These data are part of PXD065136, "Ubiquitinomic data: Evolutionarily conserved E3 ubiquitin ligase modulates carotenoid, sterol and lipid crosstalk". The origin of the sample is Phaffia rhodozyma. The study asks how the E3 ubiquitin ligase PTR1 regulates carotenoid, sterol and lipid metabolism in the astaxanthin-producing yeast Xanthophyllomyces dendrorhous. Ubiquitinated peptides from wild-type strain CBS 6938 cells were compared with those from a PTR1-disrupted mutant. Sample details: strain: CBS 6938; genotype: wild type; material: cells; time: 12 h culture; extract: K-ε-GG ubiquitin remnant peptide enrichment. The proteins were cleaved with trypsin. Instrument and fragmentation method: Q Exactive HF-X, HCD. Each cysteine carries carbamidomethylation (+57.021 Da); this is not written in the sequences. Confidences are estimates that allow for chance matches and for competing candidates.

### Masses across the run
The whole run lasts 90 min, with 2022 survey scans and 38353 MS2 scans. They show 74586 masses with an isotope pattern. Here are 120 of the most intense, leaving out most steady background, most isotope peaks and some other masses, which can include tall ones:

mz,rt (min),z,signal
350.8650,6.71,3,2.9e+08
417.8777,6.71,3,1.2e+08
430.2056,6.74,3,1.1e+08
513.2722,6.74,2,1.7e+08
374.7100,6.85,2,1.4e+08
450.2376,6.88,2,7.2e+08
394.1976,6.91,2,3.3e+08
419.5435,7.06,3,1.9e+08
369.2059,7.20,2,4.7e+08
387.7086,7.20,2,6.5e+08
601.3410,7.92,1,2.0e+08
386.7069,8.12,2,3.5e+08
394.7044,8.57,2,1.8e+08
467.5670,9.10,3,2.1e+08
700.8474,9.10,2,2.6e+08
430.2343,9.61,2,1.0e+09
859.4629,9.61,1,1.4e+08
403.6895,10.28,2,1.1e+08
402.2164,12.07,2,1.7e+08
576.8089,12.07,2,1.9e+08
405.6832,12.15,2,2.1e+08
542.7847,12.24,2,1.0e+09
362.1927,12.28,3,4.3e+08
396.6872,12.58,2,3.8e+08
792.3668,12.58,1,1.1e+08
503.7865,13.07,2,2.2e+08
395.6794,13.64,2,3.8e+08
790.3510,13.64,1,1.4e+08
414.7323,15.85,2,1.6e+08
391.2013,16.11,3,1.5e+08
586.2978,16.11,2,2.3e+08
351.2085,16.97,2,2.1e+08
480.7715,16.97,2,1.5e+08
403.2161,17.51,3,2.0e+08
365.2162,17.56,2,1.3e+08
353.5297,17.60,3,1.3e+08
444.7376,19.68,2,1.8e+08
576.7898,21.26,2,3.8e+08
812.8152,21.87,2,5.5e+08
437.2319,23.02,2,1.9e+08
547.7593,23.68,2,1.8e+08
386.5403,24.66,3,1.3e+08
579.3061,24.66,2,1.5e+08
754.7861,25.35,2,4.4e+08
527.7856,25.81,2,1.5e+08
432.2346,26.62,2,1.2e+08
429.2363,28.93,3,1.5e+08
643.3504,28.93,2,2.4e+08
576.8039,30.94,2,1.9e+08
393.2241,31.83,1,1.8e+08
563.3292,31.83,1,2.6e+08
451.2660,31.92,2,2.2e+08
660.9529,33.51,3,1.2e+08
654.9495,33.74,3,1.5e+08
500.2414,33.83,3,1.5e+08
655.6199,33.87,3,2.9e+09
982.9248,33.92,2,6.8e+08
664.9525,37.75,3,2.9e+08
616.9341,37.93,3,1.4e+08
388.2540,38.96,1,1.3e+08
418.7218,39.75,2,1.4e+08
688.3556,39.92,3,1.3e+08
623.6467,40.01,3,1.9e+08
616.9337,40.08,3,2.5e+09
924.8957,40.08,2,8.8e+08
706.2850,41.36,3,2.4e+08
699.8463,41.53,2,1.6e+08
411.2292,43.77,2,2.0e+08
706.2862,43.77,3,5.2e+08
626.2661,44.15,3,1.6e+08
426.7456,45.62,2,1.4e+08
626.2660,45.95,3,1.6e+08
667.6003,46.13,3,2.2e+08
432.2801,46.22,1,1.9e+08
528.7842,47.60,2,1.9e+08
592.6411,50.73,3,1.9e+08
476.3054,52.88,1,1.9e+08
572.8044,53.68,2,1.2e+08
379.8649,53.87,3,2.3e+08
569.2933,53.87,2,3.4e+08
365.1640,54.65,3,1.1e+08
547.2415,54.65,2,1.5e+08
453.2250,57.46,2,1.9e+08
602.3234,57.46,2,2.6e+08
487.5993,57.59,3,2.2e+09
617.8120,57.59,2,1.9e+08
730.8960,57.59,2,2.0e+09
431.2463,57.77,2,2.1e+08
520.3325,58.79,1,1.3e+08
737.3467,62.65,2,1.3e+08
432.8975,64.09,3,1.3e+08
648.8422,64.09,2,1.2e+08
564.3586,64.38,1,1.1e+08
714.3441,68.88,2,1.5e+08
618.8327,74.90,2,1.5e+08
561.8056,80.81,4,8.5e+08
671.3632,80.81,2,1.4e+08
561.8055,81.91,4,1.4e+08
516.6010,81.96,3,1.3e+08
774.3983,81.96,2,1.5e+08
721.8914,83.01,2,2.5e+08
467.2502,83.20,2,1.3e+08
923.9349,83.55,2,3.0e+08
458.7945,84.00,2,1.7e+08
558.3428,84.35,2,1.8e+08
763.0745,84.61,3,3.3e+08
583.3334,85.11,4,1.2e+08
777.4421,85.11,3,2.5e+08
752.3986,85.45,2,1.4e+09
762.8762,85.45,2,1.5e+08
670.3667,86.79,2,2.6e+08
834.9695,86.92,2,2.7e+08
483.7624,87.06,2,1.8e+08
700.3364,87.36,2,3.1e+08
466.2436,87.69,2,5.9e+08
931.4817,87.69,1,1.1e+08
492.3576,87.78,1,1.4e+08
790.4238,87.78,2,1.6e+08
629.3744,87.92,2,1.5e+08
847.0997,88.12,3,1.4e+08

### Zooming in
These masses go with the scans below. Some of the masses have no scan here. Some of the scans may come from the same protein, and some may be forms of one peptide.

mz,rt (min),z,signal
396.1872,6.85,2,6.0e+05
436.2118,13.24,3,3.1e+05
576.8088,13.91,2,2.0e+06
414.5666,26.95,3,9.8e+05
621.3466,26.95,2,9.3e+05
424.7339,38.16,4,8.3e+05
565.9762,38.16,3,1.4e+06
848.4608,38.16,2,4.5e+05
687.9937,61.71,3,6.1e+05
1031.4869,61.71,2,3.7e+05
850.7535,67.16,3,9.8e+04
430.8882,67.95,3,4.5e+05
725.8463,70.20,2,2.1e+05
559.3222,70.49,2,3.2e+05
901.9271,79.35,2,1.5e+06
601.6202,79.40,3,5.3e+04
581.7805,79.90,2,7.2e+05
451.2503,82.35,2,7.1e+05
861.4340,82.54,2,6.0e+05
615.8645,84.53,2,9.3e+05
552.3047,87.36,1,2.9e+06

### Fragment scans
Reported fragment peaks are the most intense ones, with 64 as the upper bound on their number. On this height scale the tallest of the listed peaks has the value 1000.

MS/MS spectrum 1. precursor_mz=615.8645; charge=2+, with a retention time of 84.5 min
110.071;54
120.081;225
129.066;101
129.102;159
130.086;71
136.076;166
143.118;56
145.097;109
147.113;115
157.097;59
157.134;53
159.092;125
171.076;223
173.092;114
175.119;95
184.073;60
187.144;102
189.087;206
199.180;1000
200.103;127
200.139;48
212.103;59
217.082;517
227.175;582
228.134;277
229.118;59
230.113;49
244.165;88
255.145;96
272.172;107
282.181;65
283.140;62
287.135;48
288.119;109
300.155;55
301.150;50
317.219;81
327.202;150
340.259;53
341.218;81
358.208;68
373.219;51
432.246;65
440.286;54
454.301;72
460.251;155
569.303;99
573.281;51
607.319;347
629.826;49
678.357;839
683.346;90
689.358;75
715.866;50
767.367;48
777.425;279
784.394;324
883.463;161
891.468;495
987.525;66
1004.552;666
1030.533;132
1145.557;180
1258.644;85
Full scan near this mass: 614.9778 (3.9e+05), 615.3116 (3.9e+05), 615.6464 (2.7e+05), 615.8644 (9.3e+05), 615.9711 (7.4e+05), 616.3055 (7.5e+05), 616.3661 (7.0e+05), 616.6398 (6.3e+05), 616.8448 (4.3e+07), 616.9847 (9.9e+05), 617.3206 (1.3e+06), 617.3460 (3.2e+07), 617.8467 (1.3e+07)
Explained peaks:
175.119,y1+ +R
272.172,y2+ +P
373.219,y3+ +T
460.251,y4+ +S
607.319,y5+ +F
678.357,y6+ +A
777.425,y7+ +V
891.468,y8+ +N
1004.552,y9+ +L
227.175,b2+ +LI
340.259,b3+ +L
454.301,b4+ +N
255.145,y2-NH3+
987.525,y9-NH3+
199.180,a2+
171.076,ST-H2O internal
189.087,ST internal
200.139,LN-CO internal
228.134,LN internal
327.202,LNV internal
341.218,ILN internal
440.286,ILNV internal
120.081,imm. F
Candidate sequences:
1. LILNVAFSTPR: near certain, 99%

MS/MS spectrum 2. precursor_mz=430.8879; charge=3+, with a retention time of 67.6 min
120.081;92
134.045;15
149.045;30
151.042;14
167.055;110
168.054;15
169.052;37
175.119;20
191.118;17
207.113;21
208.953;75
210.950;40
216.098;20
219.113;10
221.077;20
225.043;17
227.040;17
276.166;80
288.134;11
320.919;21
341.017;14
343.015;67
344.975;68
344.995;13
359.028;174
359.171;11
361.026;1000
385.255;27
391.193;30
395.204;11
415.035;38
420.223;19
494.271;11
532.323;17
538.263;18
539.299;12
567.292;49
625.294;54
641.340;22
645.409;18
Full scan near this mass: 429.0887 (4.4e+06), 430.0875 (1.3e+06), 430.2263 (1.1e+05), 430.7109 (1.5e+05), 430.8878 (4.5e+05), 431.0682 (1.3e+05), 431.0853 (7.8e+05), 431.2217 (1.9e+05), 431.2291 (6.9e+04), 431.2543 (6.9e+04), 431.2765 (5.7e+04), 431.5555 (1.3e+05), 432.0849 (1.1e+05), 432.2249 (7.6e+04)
Explained peaks:
175.119,y1+ +R
276.166,y2+ +T
391.193,y3+ +D
538.263,y4+ +F
625.294,y5+ +S
420.223,b4+
567.292,b5+ +F
539.299,a5+
120.081,imm. F
Candidate sequences:
1. KGYAFVSFDTR: near certain, 99%

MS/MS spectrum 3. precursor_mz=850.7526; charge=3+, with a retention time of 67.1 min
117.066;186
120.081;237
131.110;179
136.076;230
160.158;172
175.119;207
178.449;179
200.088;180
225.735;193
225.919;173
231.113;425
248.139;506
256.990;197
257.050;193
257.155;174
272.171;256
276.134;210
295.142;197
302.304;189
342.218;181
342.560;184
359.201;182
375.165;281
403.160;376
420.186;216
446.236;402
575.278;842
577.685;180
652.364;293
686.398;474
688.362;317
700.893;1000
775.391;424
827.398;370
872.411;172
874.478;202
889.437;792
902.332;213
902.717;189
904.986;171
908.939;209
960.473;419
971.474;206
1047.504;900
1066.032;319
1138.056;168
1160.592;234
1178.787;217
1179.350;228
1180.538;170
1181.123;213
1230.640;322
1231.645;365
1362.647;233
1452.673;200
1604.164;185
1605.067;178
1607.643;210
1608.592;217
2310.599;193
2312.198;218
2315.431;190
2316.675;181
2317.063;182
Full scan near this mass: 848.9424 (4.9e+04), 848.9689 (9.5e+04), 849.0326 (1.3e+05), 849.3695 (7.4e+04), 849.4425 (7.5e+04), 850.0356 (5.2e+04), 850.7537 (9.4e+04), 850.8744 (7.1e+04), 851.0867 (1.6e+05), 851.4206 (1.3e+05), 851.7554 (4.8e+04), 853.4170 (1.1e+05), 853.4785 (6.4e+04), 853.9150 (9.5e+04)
Explained peaks:
175.119,y1+ +R
272.171,y2+ +P
359.201,y3+ +S
446.236,y4+ +S
575.278,y5+ +E
688.362,y6+ +I
775.391,y7+ +S
889.437,y8+ +N
960.473,y9+ +A
1047.504,y10+ +S
1160.592,y11+ +L
1362.647,y13+ +SD
1066.032,y19++
1138.056,y21++ +GS
276.134,b2+ +QF
420.186,b4+ +GS
872.411,y8-NH3+
908.939,y16-NH3++
403.160,b4-NH3+
827.398,b8-H2O+
248.139,a2+
120.081,imm. F
Candidate sequences:
1. QFGSPSLQK(+114.04)TSDLSANSIESSPR: near certain, 99%

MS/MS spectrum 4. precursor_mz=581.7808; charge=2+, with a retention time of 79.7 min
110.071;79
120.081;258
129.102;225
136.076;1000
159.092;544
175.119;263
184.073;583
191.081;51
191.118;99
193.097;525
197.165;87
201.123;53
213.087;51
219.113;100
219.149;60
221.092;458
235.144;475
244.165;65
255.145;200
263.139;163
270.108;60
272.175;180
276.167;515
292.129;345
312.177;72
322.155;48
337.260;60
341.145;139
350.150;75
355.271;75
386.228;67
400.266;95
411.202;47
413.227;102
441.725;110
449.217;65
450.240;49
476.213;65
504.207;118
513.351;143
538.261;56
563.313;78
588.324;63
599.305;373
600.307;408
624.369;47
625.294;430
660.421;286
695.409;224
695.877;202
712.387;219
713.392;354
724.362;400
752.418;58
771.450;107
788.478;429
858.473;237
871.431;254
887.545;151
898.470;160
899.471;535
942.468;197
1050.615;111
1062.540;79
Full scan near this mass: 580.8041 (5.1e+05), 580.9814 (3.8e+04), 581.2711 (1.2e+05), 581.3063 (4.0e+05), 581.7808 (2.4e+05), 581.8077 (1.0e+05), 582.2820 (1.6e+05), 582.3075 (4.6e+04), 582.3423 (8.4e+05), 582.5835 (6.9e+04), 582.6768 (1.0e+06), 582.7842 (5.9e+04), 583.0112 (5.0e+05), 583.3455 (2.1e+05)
Against scan 2, this peptide measures about 128.09 Da lighter. Recurring here: scan 2's y1+ and y2+. Moved by the same mass: that scan's b4+ to 292.129 (b3+ here).
Explained peaks:
175.119,y1+ +R
276.167,y2+ +T
724.362,y6+
871.431,y7+ +F
942.468,y8+ +A
221.092,b2+ +GY
292.129,b3+ +A
538.261,b5+ +FV
625.294,b6+ +S
193.097,a2+
120.081,imm. F
136.076,imm. Y
Candidate sequences:
1. GYAFVSFDTR: near certain, 99%
Likely co-fragmented peptide: KLIPDGAYVQFIRPK (3+, m/z 582.34): y2+ 244.165, b3+ 355.271, y3+ 400.266, y4+ 513.351, b6+ 624.369, y5+ 660.421, b7+ 695.409, y6+ 788.478, b8+ 858.473, y7+ 887.545, y8+ 1050.615

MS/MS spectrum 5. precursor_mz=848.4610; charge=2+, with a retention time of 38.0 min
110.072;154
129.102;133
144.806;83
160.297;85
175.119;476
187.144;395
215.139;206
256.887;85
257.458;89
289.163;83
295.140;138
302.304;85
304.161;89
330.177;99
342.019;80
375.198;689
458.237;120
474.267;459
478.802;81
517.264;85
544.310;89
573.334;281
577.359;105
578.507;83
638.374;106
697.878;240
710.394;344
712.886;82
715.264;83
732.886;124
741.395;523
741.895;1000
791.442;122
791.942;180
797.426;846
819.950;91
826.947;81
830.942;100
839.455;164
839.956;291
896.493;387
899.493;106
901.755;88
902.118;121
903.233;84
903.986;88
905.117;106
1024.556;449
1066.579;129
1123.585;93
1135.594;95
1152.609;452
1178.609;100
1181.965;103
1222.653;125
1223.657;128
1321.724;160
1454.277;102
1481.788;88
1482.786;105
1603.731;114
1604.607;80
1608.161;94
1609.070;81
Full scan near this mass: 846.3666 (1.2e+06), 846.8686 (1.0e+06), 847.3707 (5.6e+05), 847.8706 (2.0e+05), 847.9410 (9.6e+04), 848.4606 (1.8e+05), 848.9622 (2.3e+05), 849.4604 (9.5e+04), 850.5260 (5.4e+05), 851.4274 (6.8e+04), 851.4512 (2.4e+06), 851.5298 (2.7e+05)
Explained peaks:
175.119,y1+ +R
304.161,y2+ +E
375.198,y3+ +A
474.267,y4+ +V
573.334,y5+ +V
710.394,y6+ +H
797.426,y7+ +S
896.493,y8+ +V
1024.556,y9+ +Q
1152.609,y10+ +Q
697.878,y11++ +K(+114.04)
1481.788,y12+ +S
741.395,y12++
215.139,b2+ +TL
544.310,b4+ +SK(+114.04)
899.493,b7+ +QQV
1123.585,b9+ +SH
1222.653,b10+ +V
1321.724,b11+ +V
1135.594,y10-NH3+
732.886,y12-NH3++
187.144,a2+
839.455,p-H2O++
330.177,SK(+114.04) internal
458.237,SK(+114.04)Q internal
110.072,imm. H
839.956,p-H2O++ iso1
1223.657,b10+ iso1
1482.786,y12+ iso1
Candidate sequences:
1. TLSK(+114.04)QQVSHVVAER: near certain, 99%

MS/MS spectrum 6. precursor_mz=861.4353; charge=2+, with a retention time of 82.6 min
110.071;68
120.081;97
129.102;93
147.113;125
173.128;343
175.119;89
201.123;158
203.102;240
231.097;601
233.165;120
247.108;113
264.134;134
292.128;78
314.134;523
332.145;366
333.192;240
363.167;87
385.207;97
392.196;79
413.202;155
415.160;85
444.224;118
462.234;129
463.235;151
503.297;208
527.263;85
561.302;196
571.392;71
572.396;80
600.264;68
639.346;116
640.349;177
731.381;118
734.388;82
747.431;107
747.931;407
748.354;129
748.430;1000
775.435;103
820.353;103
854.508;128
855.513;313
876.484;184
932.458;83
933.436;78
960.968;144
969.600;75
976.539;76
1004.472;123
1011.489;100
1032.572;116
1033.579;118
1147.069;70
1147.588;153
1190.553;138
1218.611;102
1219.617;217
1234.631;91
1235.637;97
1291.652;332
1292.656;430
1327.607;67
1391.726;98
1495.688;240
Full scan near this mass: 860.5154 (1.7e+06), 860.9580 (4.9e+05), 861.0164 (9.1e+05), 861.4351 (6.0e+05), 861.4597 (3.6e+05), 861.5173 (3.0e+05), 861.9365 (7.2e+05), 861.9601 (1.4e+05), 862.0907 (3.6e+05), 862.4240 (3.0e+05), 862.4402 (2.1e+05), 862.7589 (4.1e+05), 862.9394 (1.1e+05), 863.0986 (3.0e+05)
Explained peaks:
147.113,y1+ +K
333.192,y2+ +W
462.234,y3+ +E
561.302,y4+ +V
775.435,y6+ +TI
876.484,y7+ +T
1032.572,y9+ +GV
1147.588,y10+ +D
1234.631,y11+ +S
1291.652,y12+ +G
231.097,b2+ +TE
332.145,b3+ +T
129.102,y1-H2O+
444.224,y3-H2O+
314.134,b3-H2O+
413.202,b4-H2O+
203.102,a2+
1033.579,y9+ iso1
1235.637,y11+ iso1
1292.656,y12+ iso1
Candidate sequences:
1. TETVGSDGVTTIVEWK: near certain, 99%

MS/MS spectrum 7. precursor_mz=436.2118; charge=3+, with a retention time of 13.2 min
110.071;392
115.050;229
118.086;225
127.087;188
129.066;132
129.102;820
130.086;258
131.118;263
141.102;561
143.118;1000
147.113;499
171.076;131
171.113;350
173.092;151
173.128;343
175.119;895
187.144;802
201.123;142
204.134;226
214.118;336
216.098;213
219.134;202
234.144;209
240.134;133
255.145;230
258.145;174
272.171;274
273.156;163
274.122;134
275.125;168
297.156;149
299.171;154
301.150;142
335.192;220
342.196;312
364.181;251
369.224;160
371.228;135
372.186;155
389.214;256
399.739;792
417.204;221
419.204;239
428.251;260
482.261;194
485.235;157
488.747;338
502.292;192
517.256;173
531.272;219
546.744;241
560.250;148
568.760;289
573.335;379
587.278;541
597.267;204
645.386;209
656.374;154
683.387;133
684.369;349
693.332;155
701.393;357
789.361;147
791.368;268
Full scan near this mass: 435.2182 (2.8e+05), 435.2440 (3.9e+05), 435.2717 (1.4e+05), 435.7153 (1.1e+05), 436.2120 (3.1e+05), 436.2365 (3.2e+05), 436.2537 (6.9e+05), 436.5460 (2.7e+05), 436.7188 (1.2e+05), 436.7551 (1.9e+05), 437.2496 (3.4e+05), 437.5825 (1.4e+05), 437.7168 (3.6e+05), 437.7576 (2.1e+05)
Explained peaks:
147.113,y1+ +K
234.144,y2+ +S
335.192,y3+ +T
482.261,y4+ +F
791.368,y7+ +GDH
517.256,y8++ +K(+114.04)
597.267,y9++ +C
274.122,b2+ +LC
129.102,y1-H2O+
130.086,y1-NH3+
110.071,imm. H
Candidate sequences:
1. LCK(+114.04)GDHFTSK: very likely, 90%
Likely co-fragmented peptide: AVQALNQK (2+, m/z 436.25): b2+ 171.113, b3+ 299.171, y3+ 389.214, y5+ 573.335, y6+ 701.393

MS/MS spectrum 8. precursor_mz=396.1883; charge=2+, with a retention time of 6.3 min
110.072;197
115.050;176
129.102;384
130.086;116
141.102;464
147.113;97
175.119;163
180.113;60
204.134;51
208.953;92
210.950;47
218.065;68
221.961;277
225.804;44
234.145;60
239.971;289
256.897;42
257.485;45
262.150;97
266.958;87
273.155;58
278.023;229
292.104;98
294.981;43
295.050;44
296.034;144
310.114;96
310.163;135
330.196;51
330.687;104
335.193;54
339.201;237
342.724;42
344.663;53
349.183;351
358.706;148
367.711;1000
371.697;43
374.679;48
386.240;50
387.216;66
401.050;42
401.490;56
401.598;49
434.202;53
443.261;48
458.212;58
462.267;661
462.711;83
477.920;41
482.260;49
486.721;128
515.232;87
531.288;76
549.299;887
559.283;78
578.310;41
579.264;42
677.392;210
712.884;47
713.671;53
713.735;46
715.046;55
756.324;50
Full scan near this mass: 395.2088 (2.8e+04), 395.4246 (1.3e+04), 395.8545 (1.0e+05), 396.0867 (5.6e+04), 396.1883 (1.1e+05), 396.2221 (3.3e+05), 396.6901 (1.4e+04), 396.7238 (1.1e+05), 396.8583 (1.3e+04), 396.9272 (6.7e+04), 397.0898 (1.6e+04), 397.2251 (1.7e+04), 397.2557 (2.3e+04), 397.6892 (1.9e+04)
Relative to scan 7, this peptide measures about 515.25 Da lighter. Shared peaks include that scan's y1+, y2+, y3+ and y4+.
Explained peaks:
147.113,y1+ +K
234.145,y2+ +S
335.193,y3+ +T
482.260,y4+ +F
310.163,y5++ +H
310.114,b3+ +GDH
129.102,y1-H2O+
130.086,y1-NH3+
292.104,b3-H2O+
110.072,imm. H
Candidate sequences:
1. GDHFTSK: very likely, 90%

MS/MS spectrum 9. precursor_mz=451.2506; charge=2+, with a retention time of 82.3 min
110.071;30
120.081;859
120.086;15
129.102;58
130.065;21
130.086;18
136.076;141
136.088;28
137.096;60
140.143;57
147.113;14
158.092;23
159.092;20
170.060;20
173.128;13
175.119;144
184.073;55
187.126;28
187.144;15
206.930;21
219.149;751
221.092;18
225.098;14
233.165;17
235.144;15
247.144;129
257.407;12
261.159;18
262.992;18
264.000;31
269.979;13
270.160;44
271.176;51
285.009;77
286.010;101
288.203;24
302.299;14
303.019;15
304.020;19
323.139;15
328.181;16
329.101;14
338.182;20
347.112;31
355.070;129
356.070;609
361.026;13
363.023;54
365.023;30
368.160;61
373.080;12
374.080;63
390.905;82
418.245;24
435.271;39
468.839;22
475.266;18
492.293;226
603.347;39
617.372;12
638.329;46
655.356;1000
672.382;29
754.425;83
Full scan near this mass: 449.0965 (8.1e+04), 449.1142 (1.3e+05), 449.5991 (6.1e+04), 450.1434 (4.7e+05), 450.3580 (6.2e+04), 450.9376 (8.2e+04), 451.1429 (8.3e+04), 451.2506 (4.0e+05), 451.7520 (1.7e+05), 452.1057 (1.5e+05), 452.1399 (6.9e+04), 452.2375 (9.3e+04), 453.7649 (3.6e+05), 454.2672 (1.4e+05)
Explained peaks:
175.119,y1+ +R
288.203,y2+ +L
435.271,y3+ +F
492.293,y4+ +G
655.356,y5+ +Y
328.181,y5++
754.425,y6+ +V
247.144,b2+ +FV
158.092,y1-NH3+
271.176,y2-NH3+
418.245,y3-NH3+
475.266,y4-NH3+
638.329,y5-NH3+
219.149,a2+
221.092,YG internal
233.165,FL-CO internal
261.159,FL internal
368.160,YGF internal
120.081,imm. F
136.076,imm. Y
Candidate sequences:
1. FVYGFLR: near certain, 99%

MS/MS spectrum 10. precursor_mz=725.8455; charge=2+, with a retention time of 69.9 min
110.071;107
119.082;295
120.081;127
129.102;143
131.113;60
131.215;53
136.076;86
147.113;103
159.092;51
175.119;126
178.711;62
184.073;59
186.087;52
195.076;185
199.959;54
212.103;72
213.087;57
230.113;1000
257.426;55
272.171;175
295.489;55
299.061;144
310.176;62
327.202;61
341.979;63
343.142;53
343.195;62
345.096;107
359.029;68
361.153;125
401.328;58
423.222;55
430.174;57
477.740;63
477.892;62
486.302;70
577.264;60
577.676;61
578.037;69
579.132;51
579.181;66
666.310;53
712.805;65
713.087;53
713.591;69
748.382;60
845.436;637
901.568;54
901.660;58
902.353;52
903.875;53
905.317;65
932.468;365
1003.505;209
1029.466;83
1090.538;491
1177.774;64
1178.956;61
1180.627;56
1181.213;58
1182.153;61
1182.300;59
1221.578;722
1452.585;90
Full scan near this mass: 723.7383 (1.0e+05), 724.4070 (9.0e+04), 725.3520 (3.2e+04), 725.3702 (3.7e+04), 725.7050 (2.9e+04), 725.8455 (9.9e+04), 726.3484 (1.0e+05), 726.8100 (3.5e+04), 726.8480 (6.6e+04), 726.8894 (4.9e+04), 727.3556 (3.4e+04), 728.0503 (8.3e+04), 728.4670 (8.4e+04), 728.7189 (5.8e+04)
Explained peaks:
175.119,y1+ +R
272.171,y2+ +P
486.302,y4+ +TI
748.382,y6+ +MM
845.436,y7+ +P
423.222,y7++
932.468,y8+ +S
1003.505,y9+ +A
1090.538,y10+ +S
1221.578,y11+ +M
230.113,b2+ +TQ
361.153,b3+ +M
666.310,y12-H2O++
212.103,b2-H2O+
213.087,b2-NH3+
343.142,b3-H2O+
430.174,b4-H2O+
Candidate sequences:
1. TQMSASPMMTIPR: near certain, 99%

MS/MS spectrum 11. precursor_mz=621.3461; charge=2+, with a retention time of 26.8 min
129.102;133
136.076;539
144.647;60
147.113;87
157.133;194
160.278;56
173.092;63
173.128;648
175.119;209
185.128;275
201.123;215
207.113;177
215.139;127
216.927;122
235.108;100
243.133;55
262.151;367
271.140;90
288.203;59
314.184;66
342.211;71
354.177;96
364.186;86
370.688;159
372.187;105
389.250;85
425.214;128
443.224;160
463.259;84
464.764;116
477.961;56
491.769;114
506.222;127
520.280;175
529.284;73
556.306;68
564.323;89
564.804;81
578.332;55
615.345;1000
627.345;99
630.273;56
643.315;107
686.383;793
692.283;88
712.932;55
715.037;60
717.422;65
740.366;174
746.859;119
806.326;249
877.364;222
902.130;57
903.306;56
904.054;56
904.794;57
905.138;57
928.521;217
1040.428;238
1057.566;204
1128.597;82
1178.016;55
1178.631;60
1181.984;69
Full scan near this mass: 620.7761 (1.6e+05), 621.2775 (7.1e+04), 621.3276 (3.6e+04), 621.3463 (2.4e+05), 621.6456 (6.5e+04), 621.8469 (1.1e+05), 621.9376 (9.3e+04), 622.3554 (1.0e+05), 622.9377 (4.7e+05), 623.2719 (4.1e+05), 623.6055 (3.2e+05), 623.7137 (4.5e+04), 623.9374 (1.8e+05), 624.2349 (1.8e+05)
Explained peaks:
175.119,y1+ +R
288.203,y2+ +I
389.250,y3+ +T
615.345,y5+ +PE
686.383,y6+ +A
928.521,y7+ +K(+114.04)
464.764,y7++
1057.566,y8+ +E
529.284,y8++
1128.597,y9+ +A
564.804,y9++
185.128,b2+ +LA
556.306,b4+ +EK(+114.04)
627.345,b5+ +A
520.280,y8-H2O++
157.133,a2+
425.214,AEK(+114.04)-H2O internal
443.224,AEK(+114.04) internal
Candidate sequences:
1. LAEK(+114.04)APETIR: near certain, 99%
Likely co-fragmented peptide: SIYANADEDSR (2+, m/z 620.78): b2+ 201.123, y2+ 262.151, b3+ 364.186, y4+ 506.222, y6+ 692.283, y7+ 806.326, y8+ 877.364, y9+ 1040.428

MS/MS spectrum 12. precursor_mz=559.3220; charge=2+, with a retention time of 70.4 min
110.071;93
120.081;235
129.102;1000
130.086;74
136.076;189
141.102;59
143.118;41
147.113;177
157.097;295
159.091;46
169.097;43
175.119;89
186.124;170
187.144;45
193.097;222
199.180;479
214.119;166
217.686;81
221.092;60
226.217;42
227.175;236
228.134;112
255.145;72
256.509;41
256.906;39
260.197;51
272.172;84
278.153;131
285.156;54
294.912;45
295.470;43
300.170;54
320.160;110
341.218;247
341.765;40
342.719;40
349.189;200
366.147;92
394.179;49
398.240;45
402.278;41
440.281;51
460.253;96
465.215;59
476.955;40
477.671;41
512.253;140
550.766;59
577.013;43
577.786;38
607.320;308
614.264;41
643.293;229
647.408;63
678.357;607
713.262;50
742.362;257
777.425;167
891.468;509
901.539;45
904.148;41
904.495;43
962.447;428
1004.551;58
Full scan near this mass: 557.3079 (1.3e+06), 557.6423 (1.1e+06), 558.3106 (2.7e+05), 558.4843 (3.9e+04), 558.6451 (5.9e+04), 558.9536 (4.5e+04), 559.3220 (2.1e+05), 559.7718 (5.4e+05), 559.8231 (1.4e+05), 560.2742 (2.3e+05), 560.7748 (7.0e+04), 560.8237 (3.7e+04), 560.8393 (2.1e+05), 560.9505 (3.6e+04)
Against scan 1, this peptide measures about 113.09 Da lighter. Shared peaks include that scan's y1+, y2+, y4+, y5+, y6+, y7+, y8+ and y9+. Moved by the same mass: that scan's b4+ to 341.218 (b3+ here).
Explained peaks:
175.119,y1+ +R
272.172,y2+ +P
460.253,y4+ +ST
607.320,y5+ +F
678.357,y6+ +A
777.425,y7+ +V
891.468,y8+ +N
1004.551,y9+ +L
227.175,b2+ +IL
341.218,b3+ +N
255.145,y2-NH3+
199.180,a2+
285.156,NVA internal
398.240,LNVA internal
120.081,imm. F
Candidate sequences:
1. ILNVAFSTPR: near certain, 99%

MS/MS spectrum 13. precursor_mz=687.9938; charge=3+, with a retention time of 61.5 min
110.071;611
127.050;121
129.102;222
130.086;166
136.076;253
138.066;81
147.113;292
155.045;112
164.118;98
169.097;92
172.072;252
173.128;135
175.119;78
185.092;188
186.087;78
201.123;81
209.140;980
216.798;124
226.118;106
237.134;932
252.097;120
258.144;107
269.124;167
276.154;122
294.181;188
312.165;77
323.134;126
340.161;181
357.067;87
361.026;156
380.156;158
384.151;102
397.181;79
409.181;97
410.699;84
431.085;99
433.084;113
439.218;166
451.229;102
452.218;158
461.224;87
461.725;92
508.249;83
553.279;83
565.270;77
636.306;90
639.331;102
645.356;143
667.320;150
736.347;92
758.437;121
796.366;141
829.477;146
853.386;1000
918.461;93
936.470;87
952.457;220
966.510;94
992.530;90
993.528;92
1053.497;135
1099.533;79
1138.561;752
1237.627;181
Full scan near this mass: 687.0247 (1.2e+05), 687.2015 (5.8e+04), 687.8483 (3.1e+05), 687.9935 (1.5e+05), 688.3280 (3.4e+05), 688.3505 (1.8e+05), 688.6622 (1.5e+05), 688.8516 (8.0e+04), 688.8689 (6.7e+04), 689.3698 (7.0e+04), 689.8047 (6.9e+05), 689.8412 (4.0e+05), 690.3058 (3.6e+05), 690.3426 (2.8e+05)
Explained peaks:
147.113,y1+ +K
294.181,y2+ +F
553.279,y4+ +MQ
667.320,y5+ +N
796.366,y6+ +E
853.386,y7+ +G
952.457,y8+ +V
1053.497,y9+ +T
172.072,b2+ +GN
269.124,b3+ +P
340.161,b4+ +A
397.181,b5+ +G
129.102,y1-H2O+
130.086,y1-NH3+
155.045,b2-NH3+
252.097,b3-NH3+
323.134,b4-NH3+
380.156,b5-NH3+
312.165,a4+
226.118,PAG internal
258.144,TVG internal
451.229,PAGPQ internal
565.270,PAGPQN internal
Candidate sequences:
1. GNPAGPQNATTTVGENMQFK: near certain, 99%
Likely co-fragmented peptide: HVGDVVESLYEK (2+, m/z 687.85): b2+ 237.134, y2+ 276.154, b4+ 409.181, y3+ 439.218, b5+ 508.249, y5+ 639.331, y8+ 966.510, b10+ 1099.533, y10+ 1138.561, y11+ 1237.627

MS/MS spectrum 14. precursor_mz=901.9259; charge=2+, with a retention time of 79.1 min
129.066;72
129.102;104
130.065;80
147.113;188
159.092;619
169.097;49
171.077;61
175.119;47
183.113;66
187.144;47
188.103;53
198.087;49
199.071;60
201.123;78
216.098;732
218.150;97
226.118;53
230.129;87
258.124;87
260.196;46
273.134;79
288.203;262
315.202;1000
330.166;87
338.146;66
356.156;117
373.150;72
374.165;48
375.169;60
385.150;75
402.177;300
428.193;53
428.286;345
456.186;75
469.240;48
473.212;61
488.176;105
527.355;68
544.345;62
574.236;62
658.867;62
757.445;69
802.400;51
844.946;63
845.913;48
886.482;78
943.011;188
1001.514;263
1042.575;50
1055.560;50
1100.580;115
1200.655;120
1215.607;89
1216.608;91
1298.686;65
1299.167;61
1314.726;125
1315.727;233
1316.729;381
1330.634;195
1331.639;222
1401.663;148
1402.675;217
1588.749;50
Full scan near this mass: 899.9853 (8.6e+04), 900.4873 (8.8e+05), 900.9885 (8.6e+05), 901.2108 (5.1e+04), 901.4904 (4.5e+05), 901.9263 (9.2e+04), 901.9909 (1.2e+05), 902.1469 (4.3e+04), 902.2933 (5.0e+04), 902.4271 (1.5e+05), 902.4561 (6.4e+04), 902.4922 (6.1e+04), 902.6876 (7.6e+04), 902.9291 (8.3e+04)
Explained peaks:
147.113,y1+ +K
218.150,y2+ +A
315.202,y3+ +P
428.286,y4+ +L
527.355,y5+ +V
757.445,y7+ +TE
886.482,y8+ +E
1001.514,y9+ +D
1100.580,y10+ +V
1215.607,y11+ +D
1330.634,y12+ +D
1401.663,y13+ +A
216.098,b2+ +TN
402.177,b3+ +W
473.212,b4+ +A
129.102,y1-H2O+
201.123,y2-NH3+
198.087,b2-H2O+
199.071,b2-NH3+
385.150,b3-NH3+
456.186,b4-NH3+
188.103,a2+
169.097,PA internal
230.129,WA-CO internal
258.124,WA internal
330.166,TEV internal
373.150,WAD internal
488.176,WADD internal
159.092,imm. W
1216.608,y11+ iso1
1331.639,y12+ iso1
1402.675,y13+ iso1
Candidate sequences:
1. TNWADDVDETEVLPAK: near certain, 99%

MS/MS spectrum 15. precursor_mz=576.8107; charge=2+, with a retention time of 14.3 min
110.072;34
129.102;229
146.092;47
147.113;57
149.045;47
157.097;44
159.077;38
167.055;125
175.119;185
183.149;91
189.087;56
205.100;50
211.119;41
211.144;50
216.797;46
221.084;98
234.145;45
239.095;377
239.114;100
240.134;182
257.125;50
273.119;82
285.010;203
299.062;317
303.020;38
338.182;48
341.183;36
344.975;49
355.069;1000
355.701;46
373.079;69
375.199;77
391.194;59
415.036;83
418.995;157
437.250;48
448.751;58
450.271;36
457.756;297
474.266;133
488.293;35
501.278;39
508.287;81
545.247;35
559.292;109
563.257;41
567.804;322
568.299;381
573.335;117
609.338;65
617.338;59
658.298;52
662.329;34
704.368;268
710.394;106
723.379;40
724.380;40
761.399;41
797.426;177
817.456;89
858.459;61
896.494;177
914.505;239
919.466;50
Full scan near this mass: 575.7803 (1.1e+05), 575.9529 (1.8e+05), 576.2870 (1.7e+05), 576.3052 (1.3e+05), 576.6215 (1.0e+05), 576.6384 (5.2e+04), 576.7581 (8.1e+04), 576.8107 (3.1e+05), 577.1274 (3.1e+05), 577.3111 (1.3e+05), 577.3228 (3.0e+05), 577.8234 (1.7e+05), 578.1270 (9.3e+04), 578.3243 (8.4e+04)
Against scan 5, the neutral mass is about 543.30 Da lighter. Shared peaks include that scan's y1+, y3+, y4+, y5+, y6+, y7+ and y8+.
Explained peaks:
175.119,y1+ +R
375.199,y3+ +AE
474.266,y4+ +V
573.335,y5+ +V
710.394,y6+ +H
355.701,y6++
797.426,y7+ +S
896.494,y8+ +V
448.751,y8++
257.125,b2+ +QQ
239.114,b2-H2O+
338.182,b3-H2O+
563.257,b5-NH3+
662.329,b6-NH3+
761.399,b7-NH3+
567.804,p-H2O++
568.299,p-NH3++
110.072,imm. H
Candidate sequences:
1. QQVSHVVAER: near certain, 99%

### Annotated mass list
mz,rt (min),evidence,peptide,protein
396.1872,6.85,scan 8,GDHFTSK,TIF35
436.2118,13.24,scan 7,LCK(+114.04)GDHFTSK,TIF35
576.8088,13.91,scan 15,QQVSHVVAER,TIF35
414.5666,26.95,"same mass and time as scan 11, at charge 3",LAEK(+114.04)APETIR,"Sphingosine kinase, involved in sphingolipid metabolism (A0A0F7SIP0)"
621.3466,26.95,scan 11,LAEK(+114.04)APETIR,"Sphingosine kinase, involved in sphingolipid metabolism (A0A0F7SIP0)"
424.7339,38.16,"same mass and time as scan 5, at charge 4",TLSK(+114.04)QQVSHVVAER,TIF35
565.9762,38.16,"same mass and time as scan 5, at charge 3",TLSK(+114.04)QQVSHVVAER,TIF35
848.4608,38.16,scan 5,TLSK(+114.04)QQVSHVVAER,TIF35
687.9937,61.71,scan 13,GNPAGPQNATTTVGENMQFK,TIF35
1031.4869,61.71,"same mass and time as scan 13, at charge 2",GNPAGPQNATTTVGENMQFK,TIF35
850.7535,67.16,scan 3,QFGSPSLQK(+114.04)TSDLSANSIESSPR,"Sphingosine kinase, involved in sphingolipid metabolism (A0A0F7SIP0)"
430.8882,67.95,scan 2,KGYAFVSFDTR,TIF35
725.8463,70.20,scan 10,TQMSASPMMTIPR,"Uncharacterized conserved protein TEX2, contains PH domain (A0A0F7SE51)"
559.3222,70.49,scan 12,ILNVAFSTPR,TIF35
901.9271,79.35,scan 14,TNWADDVDETEVLPAK,TIF35
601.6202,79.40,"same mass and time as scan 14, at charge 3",TNWADDVDETEVLPAK,TIF35
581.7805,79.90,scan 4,GYAFVSFDTR,TIF35
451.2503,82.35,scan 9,FVYGFLR,"Sphingosine kinase, involved in sphingolipid metabolism (A0A0F7SIP0)"
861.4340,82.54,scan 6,TETVGSDGVTTIVEWK,TIF35
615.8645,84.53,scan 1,LILNVAFSTPR,TIF35
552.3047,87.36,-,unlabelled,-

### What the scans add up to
- Scans 1, 2, 4, 5, 6, 7, 8, 12, 13, 14 and 15: 11 peptides of Eukaryotic translation initiation factor 3 subunit G (TIF35, A0A0F7SGP7, Phaffia rhodozyma). These scans cover residues 7-38, 55-68, 79-98, 128-137, 255-265 and 283-293 of its 298 residues.
- Scans 3, 9 and 11: 3 peptides of Sphingosine kinase, involved in sphingolipid metabolism (A0A0F7SIP0, Phaffia rhodozyma). These scans cover residues 36-58, 110-119 and 342-348 of its 577 residues.